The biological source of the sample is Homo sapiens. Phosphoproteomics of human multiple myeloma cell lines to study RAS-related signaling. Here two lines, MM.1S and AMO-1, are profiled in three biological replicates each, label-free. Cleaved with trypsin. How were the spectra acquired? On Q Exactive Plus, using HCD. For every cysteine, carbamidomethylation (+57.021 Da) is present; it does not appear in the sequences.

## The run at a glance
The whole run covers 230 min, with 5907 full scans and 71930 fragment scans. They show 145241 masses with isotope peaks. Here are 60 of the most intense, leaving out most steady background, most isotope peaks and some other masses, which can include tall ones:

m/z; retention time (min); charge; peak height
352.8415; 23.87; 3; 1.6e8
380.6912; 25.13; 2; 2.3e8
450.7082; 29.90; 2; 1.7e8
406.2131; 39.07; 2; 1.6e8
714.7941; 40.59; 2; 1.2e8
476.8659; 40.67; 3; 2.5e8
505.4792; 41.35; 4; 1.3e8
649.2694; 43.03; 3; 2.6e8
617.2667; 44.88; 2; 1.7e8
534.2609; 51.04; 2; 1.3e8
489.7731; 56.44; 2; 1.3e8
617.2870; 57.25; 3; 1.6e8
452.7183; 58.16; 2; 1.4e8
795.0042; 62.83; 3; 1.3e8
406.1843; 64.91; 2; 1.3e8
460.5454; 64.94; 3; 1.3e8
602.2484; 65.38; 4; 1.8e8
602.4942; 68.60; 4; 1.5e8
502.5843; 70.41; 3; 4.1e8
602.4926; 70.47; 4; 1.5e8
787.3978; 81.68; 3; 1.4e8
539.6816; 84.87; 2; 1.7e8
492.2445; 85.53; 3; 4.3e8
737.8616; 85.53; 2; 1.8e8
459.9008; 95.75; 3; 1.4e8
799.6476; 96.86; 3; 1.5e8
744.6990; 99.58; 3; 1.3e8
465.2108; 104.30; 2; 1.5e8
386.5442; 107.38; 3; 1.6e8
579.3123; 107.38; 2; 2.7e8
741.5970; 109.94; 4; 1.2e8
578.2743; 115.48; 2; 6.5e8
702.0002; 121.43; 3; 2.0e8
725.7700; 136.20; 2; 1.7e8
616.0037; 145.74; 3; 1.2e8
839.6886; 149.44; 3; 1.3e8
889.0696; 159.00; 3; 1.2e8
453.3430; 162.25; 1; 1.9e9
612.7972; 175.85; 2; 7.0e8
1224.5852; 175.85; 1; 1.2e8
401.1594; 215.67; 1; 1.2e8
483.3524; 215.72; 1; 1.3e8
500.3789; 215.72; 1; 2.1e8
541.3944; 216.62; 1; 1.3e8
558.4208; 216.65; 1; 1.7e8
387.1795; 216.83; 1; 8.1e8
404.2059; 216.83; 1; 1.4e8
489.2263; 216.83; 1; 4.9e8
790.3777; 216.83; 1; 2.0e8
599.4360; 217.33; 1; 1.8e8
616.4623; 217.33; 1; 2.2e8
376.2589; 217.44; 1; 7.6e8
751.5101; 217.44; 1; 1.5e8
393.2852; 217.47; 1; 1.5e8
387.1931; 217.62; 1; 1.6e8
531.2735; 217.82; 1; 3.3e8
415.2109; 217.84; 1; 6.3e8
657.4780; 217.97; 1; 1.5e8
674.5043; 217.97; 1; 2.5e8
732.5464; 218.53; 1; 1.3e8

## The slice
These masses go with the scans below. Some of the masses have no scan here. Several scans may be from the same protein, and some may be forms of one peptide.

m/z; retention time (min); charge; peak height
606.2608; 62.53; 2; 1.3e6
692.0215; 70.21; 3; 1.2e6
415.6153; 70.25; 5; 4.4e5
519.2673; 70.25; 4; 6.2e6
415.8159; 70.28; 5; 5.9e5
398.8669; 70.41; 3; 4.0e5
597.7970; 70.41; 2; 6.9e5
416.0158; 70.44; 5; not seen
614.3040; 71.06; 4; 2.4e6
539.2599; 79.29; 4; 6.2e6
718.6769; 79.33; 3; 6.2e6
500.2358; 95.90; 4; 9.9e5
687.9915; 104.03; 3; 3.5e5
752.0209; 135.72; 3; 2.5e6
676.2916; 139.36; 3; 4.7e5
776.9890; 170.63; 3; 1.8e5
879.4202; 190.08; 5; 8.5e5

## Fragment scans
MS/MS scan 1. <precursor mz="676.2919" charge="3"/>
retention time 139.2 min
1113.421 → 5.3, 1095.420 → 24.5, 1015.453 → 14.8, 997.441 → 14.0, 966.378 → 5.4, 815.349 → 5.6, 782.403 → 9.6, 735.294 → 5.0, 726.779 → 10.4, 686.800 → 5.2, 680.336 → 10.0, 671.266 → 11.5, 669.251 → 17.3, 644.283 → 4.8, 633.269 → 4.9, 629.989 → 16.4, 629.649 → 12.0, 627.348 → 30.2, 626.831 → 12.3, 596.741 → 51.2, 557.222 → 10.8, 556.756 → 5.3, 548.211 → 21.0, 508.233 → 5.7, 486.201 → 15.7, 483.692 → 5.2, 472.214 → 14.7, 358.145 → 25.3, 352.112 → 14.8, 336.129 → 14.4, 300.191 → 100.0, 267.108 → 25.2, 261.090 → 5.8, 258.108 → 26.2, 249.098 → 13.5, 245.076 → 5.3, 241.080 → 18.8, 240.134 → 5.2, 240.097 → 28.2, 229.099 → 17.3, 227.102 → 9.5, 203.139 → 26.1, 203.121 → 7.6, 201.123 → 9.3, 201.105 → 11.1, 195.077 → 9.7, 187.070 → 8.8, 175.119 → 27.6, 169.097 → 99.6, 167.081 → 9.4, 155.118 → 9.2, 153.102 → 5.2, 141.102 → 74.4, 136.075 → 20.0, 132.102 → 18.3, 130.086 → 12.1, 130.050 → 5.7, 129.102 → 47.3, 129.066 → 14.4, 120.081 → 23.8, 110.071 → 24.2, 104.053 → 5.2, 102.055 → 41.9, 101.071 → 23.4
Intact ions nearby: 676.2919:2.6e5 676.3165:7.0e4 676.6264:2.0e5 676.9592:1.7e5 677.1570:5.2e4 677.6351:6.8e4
Sequences that fit:
1. EHS[Phospho]PRPAEEPMEQEPAL	secure
What each peak is:
- 101.071: immonium Q
- 102.055: a1
- 104.053: immonium M
- 110.071: immonium H
- 132.102: y1
- 203.139: y2
- 249.098: b2-H2O
- 267.108: b2
- 300.191: y3
- 336.129: b3-H3PO4
- 358.145: int. EPM
- 483.692: b8-H2O^2
- 486.201: int. PMEQ
- 508.233: b9-H3PO4^2
- 548.211: b9-H2O^2
- 556.756: b10-H3PO4^2
- 557.222: b9^2
- 596.741: b10-H2O^2
- 669.251: b5-H2O
- 671.266: b11^2
- 680.336: int. PRPAEE
- 686.800: b12-H3PO4^2
- 726.779: b12-H2O^2
- 815.349: b14-H3PO4^2
- 966.378: b8-H2O
- 1015.453: b9-H3PO4
- 1095.420: b9-H2O

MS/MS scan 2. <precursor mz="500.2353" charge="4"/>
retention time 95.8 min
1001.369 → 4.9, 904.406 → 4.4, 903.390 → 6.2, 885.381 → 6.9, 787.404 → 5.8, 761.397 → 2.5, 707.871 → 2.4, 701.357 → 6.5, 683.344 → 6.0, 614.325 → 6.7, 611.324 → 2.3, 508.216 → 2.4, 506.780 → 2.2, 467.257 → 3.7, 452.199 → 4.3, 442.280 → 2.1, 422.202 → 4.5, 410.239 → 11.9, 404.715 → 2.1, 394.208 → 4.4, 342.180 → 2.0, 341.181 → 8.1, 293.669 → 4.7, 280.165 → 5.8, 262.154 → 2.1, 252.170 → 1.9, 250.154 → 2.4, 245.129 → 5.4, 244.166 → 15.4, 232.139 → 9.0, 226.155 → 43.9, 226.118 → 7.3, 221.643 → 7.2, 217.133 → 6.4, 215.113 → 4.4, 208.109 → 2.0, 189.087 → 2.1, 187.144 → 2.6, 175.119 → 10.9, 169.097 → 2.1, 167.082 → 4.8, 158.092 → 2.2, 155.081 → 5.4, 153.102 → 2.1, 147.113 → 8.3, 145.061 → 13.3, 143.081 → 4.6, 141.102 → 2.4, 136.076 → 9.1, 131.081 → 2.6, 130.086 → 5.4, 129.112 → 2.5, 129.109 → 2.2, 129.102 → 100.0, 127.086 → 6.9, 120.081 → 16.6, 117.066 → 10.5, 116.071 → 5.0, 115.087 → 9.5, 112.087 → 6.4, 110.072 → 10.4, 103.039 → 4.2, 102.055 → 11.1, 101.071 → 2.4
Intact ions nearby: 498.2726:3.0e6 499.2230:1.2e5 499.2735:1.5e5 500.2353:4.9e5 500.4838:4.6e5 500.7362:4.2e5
Sequences that fit:
1. SGPKPFSAPKPQTS[Phospho]PS[Phospho]PK	favoured
2. SGPKPFSAPKPQT[Phospho]SPS[Phospho]PK	outside chance
Localization is not certain.
What each peak is for the leading candidate:
- 101.071: immonium Q
- 117.066: a2
- 120.081: immonium F
- 129.102: y1-H2O
- 130.086: y1-NH3
- 145.061: b2
- 147.113: y1
- 226.155: y2-H2O
- 244.166: y2
- 342.180: b7-H2O^2
- 410.239: y4-H3PO4
- 452.199: y8-H3PO4^2
- 467.257: b5
- 508.216: y4
- 614.325: b6
- 683.344: b7-H2O
- 701.357: b7
- 903.390: y8-H3PO4
- 1001.369: y8

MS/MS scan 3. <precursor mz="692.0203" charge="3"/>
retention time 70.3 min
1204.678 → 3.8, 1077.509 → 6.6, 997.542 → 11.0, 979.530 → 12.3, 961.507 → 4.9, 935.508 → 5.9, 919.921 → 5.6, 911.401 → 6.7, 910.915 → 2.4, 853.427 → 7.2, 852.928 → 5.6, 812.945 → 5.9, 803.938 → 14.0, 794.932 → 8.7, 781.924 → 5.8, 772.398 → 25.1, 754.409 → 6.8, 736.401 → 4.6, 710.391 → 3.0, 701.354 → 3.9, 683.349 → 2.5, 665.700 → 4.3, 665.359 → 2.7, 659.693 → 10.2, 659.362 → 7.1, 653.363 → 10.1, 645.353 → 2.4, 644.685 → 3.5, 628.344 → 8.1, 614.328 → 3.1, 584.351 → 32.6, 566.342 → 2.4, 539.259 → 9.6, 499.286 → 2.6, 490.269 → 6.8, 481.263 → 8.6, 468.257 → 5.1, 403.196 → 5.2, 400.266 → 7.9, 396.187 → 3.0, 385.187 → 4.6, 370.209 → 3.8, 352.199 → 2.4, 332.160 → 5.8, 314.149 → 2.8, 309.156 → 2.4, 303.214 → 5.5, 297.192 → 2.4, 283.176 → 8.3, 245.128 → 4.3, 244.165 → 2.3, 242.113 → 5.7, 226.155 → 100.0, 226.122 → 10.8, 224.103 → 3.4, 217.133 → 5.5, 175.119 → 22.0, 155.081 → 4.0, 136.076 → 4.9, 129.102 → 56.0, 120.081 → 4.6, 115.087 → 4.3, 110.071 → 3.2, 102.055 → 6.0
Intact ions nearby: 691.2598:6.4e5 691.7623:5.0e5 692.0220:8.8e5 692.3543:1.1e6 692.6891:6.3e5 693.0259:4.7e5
Sequences that fit:
1. SGPKPFSAPKPQTS[Phospho]PSPKR	probable
What each peak is:
- 120.081: immonium F
- 175.119: y1
- 224.103: b3-H2O
- 242.113: b3
- 283.176: int. GPK
- 297.192: int. APK
- 303.214: y2
- 314.149: int. PFS-H2O
- 332.160: int. PFS
- 352.199: b4-H2O
- 370.209: b4
- 400.266: y3
- 403.196: int. PFSA
- 490.269: b10-H2O^2
- 539.259: y9^2
- 566.342: y5-H2O
- 584.351: y5
- 614.328: b6
- 628.344: int. PKPFSA
- 659.362: precursor-H3PO4^3
- 659.693: precursor-H3PO4^3 iso1
- 683.349: b7-H2O
- 701.354: b7
- 772.398: b8
- 803.938: y15-H3PO4^2
- 852.928: y15^2
- 853.427: y15^2 iso1
- 979.530: b10-H2O
- 997.542: b10
- 1077.509: y9
- 1204.678: y11-H3PO4

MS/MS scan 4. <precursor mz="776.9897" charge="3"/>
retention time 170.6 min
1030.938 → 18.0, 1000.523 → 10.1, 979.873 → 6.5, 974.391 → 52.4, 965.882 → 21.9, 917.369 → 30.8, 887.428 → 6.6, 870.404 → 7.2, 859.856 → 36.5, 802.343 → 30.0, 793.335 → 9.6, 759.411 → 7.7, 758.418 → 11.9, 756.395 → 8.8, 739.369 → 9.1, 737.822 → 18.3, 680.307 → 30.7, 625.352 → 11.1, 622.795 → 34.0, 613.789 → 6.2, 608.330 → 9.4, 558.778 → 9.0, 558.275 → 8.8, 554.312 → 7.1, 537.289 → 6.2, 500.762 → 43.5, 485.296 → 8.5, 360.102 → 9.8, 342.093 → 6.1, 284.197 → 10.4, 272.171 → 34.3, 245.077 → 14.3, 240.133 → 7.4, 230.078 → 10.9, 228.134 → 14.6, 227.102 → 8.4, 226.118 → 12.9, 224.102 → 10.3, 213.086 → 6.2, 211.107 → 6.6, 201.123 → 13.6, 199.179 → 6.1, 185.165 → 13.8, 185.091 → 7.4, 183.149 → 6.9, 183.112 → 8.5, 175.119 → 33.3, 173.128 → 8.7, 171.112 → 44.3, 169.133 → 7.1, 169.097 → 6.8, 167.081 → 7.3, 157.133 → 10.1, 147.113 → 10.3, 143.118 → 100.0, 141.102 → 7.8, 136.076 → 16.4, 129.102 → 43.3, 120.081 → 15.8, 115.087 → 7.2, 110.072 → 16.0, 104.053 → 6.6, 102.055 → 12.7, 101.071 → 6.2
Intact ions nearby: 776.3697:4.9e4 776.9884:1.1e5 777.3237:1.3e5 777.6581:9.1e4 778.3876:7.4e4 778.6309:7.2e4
Sequences that fit:
1. GIINDDEDDEDLMMAS[Phospho]GRPR	secure
What each peak is:
- 102.055: immonium E
- 104.053: immonium M
- 143.118: a2
- 171.112: b2
- 175.119: y1
- 228.134: int. IN
- 230.078: int. ND
- 245.077: int. DE
- 272.171: y2
- 284.197: b3
- 342.093: int. DDE-H2O
- 360.102: int. DDE
- 485.296: y4
- 500.762: y9-H3PO4^2
- 554.312: y5-H3PO4
- 558.275: y10-H3PO4^2
- 558.778: y10-H3PO4^2 iso1
- 622.795: y11-H3PO4^2
- 625.352: y6-H3PO4
- 680.307: y12-H3PO4^2
- 737.822: y13-H3PO4^2
- 756.395: y7-H3PO4
- 802.343: y14-H3PO4^2
- 859.856: y15-H3PO4^2
- 887.428: y8-H3PO4
- 917.369: y16-H3PO4^2
- 974.391: y17-H3PO4^2
- 1000.523: y9-H3PO4
- 1030.938: y18-H3PO4^2

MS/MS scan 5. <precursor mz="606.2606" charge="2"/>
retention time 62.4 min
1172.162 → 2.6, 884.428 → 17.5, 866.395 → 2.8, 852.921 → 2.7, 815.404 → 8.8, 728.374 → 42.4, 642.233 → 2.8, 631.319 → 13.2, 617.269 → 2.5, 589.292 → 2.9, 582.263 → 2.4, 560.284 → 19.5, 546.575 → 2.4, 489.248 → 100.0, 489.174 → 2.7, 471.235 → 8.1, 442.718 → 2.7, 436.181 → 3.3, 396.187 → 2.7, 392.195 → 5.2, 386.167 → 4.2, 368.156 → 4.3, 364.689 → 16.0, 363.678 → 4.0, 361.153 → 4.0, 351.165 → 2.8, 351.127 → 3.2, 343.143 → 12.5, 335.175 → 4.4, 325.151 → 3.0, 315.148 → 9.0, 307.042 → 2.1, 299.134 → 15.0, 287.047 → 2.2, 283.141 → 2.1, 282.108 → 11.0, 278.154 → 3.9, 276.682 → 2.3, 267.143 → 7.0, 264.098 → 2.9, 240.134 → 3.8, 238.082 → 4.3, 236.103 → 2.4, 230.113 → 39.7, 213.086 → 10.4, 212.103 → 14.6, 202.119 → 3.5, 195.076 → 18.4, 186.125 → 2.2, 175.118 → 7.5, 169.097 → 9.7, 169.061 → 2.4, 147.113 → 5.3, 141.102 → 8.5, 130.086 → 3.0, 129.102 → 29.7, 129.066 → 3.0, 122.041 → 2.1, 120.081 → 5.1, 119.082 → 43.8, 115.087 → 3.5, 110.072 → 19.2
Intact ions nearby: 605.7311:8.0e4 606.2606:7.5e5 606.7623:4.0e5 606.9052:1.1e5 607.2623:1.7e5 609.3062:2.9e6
Sequences that fit:
1. TQS[Phospho]SPAAPGGMK	secure
What each peak is:
- 129.102: y1-H2O
- 130.086: y1-NH3
- 141.102: int. PA-CO
- 147.113: y1
- 169.097: int. PA
- 202.119: a2
- 212.103: b2-H2O
- 213.086: b2-NH3
- 230.113: b2
- 240.134: int. PAA
- 278.154: y2
- 283.141: int. APGG
- 299.134: b3-H3PO4
- 335.175: y3
- 343.143: int. PGGM
- 364.689: y8^2
- 386.167: b4-H3PO4
- 392.195: y4
- 442.718: y10-H3PO4^2
- 489.248: y5
- 560.284: y6
- 631.319: y7
- 728.374: y8
- 815.404: y9
- 884.428: y10-H3PO4

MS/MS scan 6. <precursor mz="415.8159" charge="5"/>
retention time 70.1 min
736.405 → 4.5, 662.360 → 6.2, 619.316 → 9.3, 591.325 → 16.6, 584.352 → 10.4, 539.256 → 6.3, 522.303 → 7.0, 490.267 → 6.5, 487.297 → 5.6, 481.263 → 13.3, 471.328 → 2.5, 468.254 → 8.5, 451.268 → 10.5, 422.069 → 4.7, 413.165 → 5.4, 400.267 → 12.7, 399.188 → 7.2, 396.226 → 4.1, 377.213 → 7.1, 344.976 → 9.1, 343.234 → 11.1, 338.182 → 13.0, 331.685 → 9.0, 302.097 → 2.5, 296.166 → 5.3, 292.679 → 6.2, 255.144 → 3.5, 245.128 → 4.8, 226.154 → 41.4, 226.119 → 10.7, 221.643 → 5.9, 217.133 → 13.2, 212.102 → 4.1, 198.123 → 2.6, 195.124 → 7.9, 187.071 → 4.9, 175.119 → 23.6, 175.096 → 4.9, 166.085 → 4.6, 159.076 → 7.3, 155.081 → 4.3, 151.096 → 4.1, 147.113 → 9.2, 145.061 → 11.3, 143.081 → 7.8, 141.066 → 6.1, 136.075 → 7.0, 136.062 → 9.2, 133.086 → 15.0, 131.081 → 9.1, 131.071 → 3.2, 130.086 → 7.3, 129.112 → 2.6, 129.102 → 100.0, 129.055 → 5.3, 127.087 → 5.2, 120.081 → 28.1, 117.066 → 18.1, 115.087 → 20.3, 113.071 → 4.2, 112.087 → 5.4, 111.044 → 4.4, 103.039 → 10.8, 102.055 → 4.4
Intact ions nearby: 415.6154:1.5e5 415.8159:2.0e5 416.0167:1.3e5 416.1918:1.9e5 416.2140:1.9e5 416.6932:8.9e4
Sequences that fit:
1. SGPKPFSAPKPQTS[Phospho]PSPKR isolated at M+1	favoured
2. SGPKPFSAPKPQT[Phospho]SPSPKR isolated at M+1	outside chance
Localization is not certain.
What each peak is for the leading candidate:
- 112.087: immonium R-NH3
- 117.066: a2
- 120.081: immonium F
- 129.112: immonium R
- 145.061: b2
- 175.119: y1
- 292.679: y5^2
- 400.267: y3
- 451.268: int. PKPQ
- 487.297: y4
- 490.267: b10-H2O^2
- 539.256: y9^2
- 584.352: y5
- 662.360: b13^2

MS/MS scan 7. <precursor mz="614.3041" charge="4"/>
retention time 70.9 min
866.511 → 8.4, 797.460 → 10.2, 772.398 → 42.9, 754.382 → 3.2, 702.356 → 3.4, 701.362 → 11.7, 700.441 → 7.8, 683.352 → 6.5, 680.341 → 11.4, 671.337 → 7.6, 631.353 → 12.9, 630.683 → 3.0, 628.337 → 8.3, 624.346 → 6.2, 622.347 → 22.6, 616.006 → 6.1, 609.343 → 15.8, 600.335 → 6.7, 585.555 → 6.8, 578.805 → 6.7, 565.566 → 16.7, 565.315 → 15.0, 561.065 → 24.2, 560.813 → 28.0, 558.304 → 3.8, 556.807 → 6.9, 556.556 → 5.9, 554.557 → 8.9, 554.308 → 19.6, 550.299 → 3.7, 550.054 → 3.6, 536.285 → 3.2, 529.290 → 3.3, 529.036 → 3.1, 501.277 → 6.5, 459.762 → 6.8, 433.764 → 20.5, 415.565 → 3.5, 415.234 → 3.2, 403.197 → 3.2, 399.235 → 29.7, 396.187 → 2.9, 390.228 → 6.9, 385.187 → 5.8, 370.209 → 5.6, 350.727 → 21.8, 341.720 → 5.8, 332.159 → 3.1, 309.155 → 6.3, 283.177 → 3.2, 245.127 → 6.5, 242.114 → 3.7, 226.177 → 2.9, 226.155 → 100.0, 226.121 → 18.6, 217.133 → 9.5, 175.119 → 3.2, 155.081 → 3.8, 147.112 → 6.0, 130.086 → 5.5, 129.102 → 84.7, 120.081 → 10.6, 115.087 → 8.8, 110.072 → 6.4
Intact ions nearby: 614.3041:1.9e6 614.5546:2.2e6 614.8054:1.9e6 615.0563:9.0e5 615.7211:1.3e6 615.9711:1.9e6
Compared with scan 3, this peptide measures about 380.15 Da heavier. Recurring here: scan 3's b3, b4, b7 and b8.
Sequences that fit:
1. SGPKPFSAPKPQTS[Phospho]PS[Phospho]PKRATK	favoured
2. SGPKPFSAPKPQT[Phospho]SPS[Phospho]PKRATK	outside chance
Localization is not certain.
What each peak is for the leading candidate:
- 120.081: immonium F
- 129.102: y1-H2O
- 130.086: y1-NH3
- 147.112: y1
- 242.114: b3
- 283.177: int. GPK
- 332.159: int. PFS
- 341.720: y6-H2O^2
- 350.727: y6^2
- 370.209: b4
- 403.197: int. PFSA
- 433.764: y8-H3PO4^2
- 680.341: y12-H3PO4^2
- 683.352: b7-H2O
- 700.441: y6
- 701.362: b7
- 754.382: b8-H2O
- 772.398: b8
- 866.511: y8-H3PO4

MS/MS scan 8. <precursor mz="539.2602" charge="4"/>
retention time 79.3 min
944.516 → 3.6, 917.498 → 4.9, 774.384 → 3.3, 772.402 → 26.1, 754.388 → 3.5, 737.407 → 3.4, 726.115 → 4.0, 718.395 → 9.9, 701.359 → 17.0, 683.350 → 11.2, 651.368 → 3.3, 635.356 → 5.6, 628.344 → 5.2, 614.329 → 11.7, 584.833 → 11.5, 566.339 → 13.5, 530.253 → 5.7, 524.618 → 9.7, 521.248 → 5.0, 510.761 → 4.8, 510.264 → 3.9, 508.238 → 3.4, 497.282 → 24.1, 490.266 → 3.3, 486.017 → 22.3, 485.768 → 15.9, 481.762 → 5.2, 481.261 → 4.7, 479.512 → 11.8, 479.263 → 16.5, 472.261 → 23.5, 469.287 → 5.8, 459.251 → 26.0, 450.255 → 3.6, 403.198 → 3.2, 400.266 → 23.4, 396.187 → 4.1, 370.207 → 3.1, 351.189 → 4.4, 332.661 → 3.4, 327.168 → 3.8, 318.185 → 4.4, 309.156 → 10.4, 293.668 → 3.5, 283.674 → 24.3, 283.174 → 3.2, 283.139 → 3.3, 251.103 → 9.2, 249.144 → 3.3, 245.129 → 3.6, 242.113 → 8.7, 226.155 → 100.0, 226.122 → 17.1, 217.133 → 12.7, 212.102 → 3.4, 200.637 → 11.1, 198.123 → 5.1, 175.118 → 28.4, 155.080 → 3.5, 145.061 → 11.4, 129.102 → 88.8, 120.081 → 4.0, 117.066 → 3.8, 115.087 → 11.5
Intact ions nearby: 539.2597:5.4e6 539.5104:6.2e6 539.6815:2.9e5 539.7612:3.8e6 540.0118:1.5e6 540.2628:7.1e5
Against scan 3, this peptide measures about 79.97 Da heavier. Recurring here: that scan's b3, b4, b6, b7, b8, y1 and y3.
Sequences that fit:
1. SGPKPFSAPKPQTS[Phospho]PS[Phospho]PKR	probable
2. SGPKPFSAPKPQT[Phospho]SPS[Phospho]PKR	outside chance
Localization is not certain.
What each peak is for the leading candidate:
- 117.066: a2
- 120.081: immonium F
- 145.061: b2
- 175.118: y1
- 200.637: y3^2
- 242.113: b3
- 283.174: int. GPK
- 283.674: y5-H3PO4^2
- 309.156: int. PQT-H2O
- 327.168: int. PQT
- 332.661: y5^2
- 370.207: b4
- 400.266: y3
- 403.198: int. PFSA
- 469.287: y4-H3PO4
- 490.266: b10-H2O^2
- 530.253: y9-H3PO4^2
- 566.339: y5-H3PO4
- 614.329: b6
- 628.344: int. PKPFSA
- 683.350: b7-H2O
- 701.359: b7
- 754.388: b8-H2O
- 772.402: b8

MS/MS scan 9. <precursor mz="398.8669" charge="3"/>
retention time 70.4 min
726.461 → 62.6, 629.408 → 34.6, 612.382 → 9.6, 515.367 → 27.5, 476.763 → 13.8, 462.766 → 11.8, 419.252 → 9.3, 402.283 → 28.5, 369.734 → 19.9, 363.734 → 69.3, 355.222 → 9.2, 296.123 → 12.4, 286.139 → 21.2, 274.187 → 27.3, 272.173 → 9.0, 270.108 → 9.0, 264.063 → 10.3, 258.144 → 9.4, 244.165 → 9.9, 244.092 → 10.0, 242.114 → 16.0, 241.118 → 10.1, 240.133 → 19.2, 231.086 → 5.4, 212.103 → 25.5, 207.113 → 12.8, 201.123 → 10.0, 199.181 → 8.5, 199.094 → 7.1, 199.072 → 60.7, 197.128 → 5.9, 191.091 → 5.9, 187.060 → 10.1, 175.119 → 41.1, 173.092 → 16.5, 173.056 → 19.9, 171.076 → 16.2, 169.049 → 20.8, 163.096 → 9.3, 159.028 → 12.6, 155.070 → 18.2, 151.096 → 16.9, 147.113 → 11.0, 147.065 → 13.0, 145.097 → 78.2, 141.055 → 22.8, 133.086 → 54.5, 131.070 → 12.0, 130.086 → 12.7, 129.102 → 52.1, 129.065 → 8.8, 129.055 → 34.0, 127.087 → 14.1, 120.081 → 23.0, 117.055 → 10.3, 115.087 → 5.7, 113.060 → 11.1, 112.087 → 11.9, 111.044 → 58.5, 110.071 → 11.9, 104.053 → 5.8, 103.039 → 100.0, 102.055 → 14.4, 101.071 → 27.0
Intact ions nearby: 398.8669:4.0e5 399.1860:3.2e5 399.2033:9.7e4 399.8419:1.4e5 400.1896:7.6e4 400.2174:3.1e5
Sequences that fit:
1. TAS[Phospho]EPNLKVR	secure
What each peak is:
- 102.055: immonium E
- 112.087: immonium R-NH3
- 145.097: a2
- 173.092: b2
- 175.119: y1
- 242.114: b3-H3PO4
- 274.187: y2
- 355.222: y6-NH3^2
- 363.734: y6^2
- 402.283: y3
- 419.252: y7-H2O^2
- 462.766: y8-H3PO4^2
- 515.367: y4
- 612.382: y5-NH3
- 629.408: y5
- 726.461: y6

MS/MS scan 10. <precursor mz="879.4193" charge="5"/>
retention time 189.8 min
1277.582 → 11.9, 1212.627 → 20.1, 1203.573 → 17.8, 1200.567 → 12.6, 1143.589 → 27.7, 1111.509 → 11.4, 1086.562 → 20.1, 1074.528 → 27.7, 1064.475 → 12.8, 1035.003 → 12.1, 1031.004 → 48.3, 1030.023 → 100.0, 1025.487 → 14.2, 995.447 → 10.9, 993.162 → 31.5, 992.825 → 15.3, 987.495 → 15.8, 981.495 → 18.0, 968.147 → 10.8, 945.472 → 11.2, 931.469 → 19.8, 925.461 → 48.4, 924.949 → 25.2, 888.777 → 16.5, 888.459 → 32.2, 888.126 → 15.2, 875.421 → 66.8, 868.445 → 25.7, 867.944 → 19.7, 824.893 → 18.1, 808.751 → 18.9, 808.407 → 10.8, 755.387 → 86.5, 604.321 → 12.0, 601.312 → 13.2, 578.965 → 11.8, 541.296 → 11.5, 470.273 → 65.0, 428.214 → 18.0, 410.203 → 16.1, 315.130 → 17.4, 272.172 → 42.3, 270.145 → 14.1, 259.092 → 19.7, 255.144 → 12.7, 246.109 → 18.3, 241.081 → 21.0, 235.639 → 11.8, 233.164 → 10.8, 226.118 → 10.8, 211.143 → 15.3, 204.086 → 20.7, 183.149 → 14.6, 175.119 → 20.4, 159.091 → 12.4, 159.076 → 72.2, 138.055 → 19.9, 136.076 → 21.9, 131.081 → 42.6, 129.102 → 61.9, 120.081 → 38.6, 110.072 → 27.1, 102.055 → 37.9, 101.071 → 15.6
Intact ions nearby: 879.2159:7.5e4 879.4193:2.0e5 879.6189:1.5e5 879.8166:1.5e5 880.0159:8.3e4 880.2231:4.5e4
Sequences that fit:
1. TGSSLLKEEEEDGQEGS[Phospho]IHNLPLVTSQRPFYDGPMPTPR isolated at M+1	probable
What each peak is:
- 101.071: immonium Q
- 102.055: immonium E
- 110.072: immonium H
- 120.081: immonium F
- 131.081: a2
- 136.076: immonium Y
- 159.076: b2
- 175.119: y1
- 183.149: int. LP-CO
- 211.143: int. LP
- 235.639: y4^2
- 241.081: int. EE-H2O
- 246.109: b3
- 255.144: y2-NH3
- 259.092: int. EE
- 272.172: y2
- 315.130: b4-H2O
- 428.214: b5-H2O
- 470.273: y4
- 541.296: b6-H2O
- 601.312: y5
- 755.387: y7
- 808.407: y21^3
- 824.893: y14^2
- 875.421: y15^2
- 924.949: y16^2
- 981.495: y17^2
- 1025.487: y27^3
- 1030.023: y18^2
- 1074.528: b10
- 1086.562: y19^2
- 1143.589: y20^2
- 1203.573: b11
- 1277.582: y11

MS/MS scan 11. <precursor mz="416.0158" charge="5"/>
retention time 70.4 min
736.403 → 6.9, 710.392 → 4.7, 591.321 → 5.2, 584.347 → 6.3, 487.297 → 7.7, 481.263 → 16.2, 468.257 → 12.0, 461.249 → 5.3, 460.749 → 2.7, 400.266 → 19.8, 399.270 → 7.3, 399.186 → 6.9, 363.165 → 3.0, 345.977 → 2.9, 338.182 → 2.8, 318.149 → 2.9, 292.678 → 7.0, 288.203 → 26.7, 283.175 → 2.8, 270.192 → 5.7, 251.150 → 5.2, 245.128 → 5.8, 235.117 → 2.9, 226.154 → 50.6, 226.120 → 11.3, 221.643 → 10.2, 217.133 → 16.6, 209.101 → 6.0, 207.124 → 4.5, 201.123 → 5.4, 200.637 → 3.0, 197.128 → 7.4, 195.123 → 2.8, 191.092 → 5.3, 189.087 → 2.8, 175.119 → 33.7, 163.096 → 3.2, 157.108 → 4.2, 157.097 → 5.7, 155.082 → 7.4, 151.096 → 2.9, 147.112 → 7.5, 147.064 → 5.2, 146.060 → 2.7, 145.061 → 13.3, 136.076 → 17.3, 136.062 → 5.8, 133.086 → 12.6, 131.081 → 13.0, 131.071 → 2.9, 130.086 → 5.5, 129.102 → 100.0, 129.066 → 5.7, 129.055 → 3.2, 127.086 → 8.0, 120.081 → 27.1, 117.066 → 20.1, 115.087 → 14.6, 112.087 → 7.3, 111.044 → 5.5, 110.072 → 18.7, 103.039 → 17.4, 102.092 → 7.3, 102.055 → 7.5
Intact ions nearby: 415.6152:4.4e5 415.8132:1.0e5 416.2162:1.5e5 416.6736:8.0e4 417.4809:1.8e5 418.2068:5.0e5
Sequences that fit:
1. SGPKPFSAPKPQTS[Phospho]PSPKR isolated at M+2	uncertain
2. SGPKPFSAPKPQT[Phospho]SPSPKR isolated at M+2	outside chance
3. SGPKPFS[Phospho]APKPQTSPSPKR isolated at M+2	outside chance
Localization is not certain.
What each peak is for the leading candidate:
- 112.087: immonium R-NH3
- 117.066: a2
- 120.081: immonium F
- 145.061: b2
- 157.108: y1-H2O
- 175.119: y1
- 200.637: y3^2
- 283.175: int. GPK
- 292.678: y5^2
- 400.266: y3
- 487.297: y4
- 584.347: y5

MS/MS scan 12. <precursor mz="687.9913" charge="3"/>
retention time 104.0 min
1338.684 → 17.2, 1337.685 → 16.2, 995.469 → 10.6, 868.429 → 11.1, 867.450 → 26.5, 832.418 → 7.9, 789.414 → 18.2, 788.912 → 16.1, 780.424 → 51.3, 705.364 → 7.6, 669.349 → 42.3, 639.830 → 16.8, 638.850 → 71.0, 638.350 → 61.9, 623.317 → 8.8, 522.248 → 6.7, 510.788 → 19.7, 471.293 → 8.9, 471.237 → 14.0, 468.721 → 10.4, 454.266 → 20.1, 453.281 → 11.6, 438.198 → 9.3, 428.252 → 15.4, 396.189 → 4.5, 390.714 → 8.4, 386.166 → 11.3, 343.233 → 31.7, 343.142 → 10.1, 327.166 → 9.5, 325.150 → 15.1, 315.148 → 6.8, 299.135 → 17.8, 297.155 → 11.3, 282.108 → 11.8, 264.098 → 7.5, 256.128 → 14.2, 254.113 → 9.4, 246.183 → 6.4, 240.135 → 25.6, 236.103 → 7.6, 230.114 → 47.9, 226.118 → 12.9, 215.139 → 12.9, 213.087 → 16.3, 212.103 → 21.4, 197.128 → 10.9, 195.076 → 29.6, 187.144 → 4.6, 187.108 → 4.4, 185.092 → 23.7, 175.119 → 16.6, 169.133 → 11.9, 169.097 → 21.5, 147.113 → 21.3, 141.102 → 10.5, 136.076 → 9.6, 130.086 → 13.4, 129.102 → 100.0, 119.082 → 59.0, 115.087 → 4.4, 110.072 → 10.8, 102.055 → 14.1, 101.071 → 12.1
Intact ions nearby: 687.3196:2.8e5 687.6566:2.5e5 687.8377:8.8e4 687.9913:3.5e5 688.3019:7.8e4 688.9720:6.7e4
Sequences that fit:
1. TQS[Phospho]SPAAPGGMKSPPDQPVK isolated at M+2	uncertain
2. TQSS[Phospho]PAAPGGMKSPPDQPVK isolated at M+2	uncertain
Localization is not certain.
What each peak is for the leading candidate:
- 101.071: immonium Q
- 129.102: y1-H2O
- 130.086: y1-NH3
- 147.113: y1
- 212.103: b2-H2O
- 213.087: b2-NH3
- 226.118: int. APG
- 230.114: b2
- 240.135: int. PAA
- 246.183: y2
- 256.128: int. SPA
- 297.155: int. AAPG
- 299.135: b3-H3PO4
- 327.166: int. SPAA
- 343.142: int. PGGM
- 343.233: y3
- 386.166: b4-H3PO4
- 390.714: y7^2
- 438.198: int. PPDQ
- 453.281: y4-H2O
- 454.266: y4-NH3
- 471.237: int. PGGMK
- 471.293: y4
- 669.349: y13^2
- 780.424: y7
- 788.912: y16^2
- 789.414: y16^2 iso1
- 832.418: y17^2
- 867.450: y8
- 1337.685: y13
- 1338.684: y13 iso1

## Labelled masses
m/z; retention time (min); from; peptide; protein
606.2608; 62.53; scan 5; TQS[Phospho]SPAAPGGMK; HDAC5
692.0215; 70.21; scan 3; SGPKPFSAPKPQTS[Phospho]PSPKR; CAP1
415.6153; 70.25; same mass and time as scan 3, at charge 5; SGPKPFSAPKPQTS[Phospho]PSPKR; CAP1
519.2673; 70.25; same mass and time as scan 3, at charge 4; SGPKPFSAPKPQTS[Phospho]PSPKR; CAP1
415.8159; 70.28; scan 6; SGPKPFSAPKPQTS[Phospho]PSPKR isolated at M+1 (site uncertain); CAP1
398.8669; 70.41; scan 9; TAS[Phospho]EPNLKVR; HDAC5 (or a close relative)
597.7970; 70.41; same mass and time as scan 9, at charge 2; TAS[Phospho]EPNLKVR; HDAC5 (or a close relative)
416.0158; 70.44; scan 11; SGPKPFSAPKPQTS[Phospho]PSPKR isolated at M+2 (only a guess); CAP1, if the peptide is right
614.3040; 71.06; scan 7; SGPKPFSAPKPQTS[Phospho]PS[Phospho]PKRATK (site uncertain); CAP1
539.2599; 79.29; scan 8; SGPKPFSAPKPQTS[Phospho]PS[Phospho]PKR (site uncertain); CAP1
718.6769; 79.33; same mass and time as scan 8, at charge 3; SGPKPFSAPKPQTS[Phospho]PS[Phospho]PKR (site uncertain); CAP1
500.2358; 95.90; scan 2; SGPKPFSAPKPQTS[Phospho]PS[Phospho]PK (site uncertain); CAP1
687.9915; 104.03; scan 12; TQS[Phospho]SPAAPGGMKSPPDQPVK isolated at M+2 (site uncertain); HDAC5
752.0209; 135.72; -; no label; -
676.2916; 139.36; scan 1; EHS[Phospho]PRPAEEPMEQEPAL; HDAC5
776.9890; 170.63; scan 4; GIINDDEDDEDLMMAS[Phospho]GRPR; WDHD1
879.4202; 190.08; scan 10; TGSSLLKEEEEDGQEGS[Phospho]IHNLPLVTSQRPFYDGPMPTPR isolated at M+1; WDHD1

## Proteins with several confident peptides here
- Scans 1, 5, 9 and 12: 4 peptides of Histone deacetylase 5 (HDAC5, Q9UQL6). These scans cover residues 257-266, 659-678 and 1106-1122 of its 1122 residues. 1 of the peptides could also come from a close relative.
- Scans 2, 3, 6, 7 and 8: 3 peptides of Adenylyl cyclase-associated protein 1 (CAP1, Q01518). These scans cover residues 295-316 of its 475 residues. Scan 11 may belong here too.
- Scans 4 and 10: 2 peptides of WD repeat and HMG-box DNA-binding protein 1 (WDHD1, O75717). These scans cover residues 352-371 and 391-429 of its 1129 residues.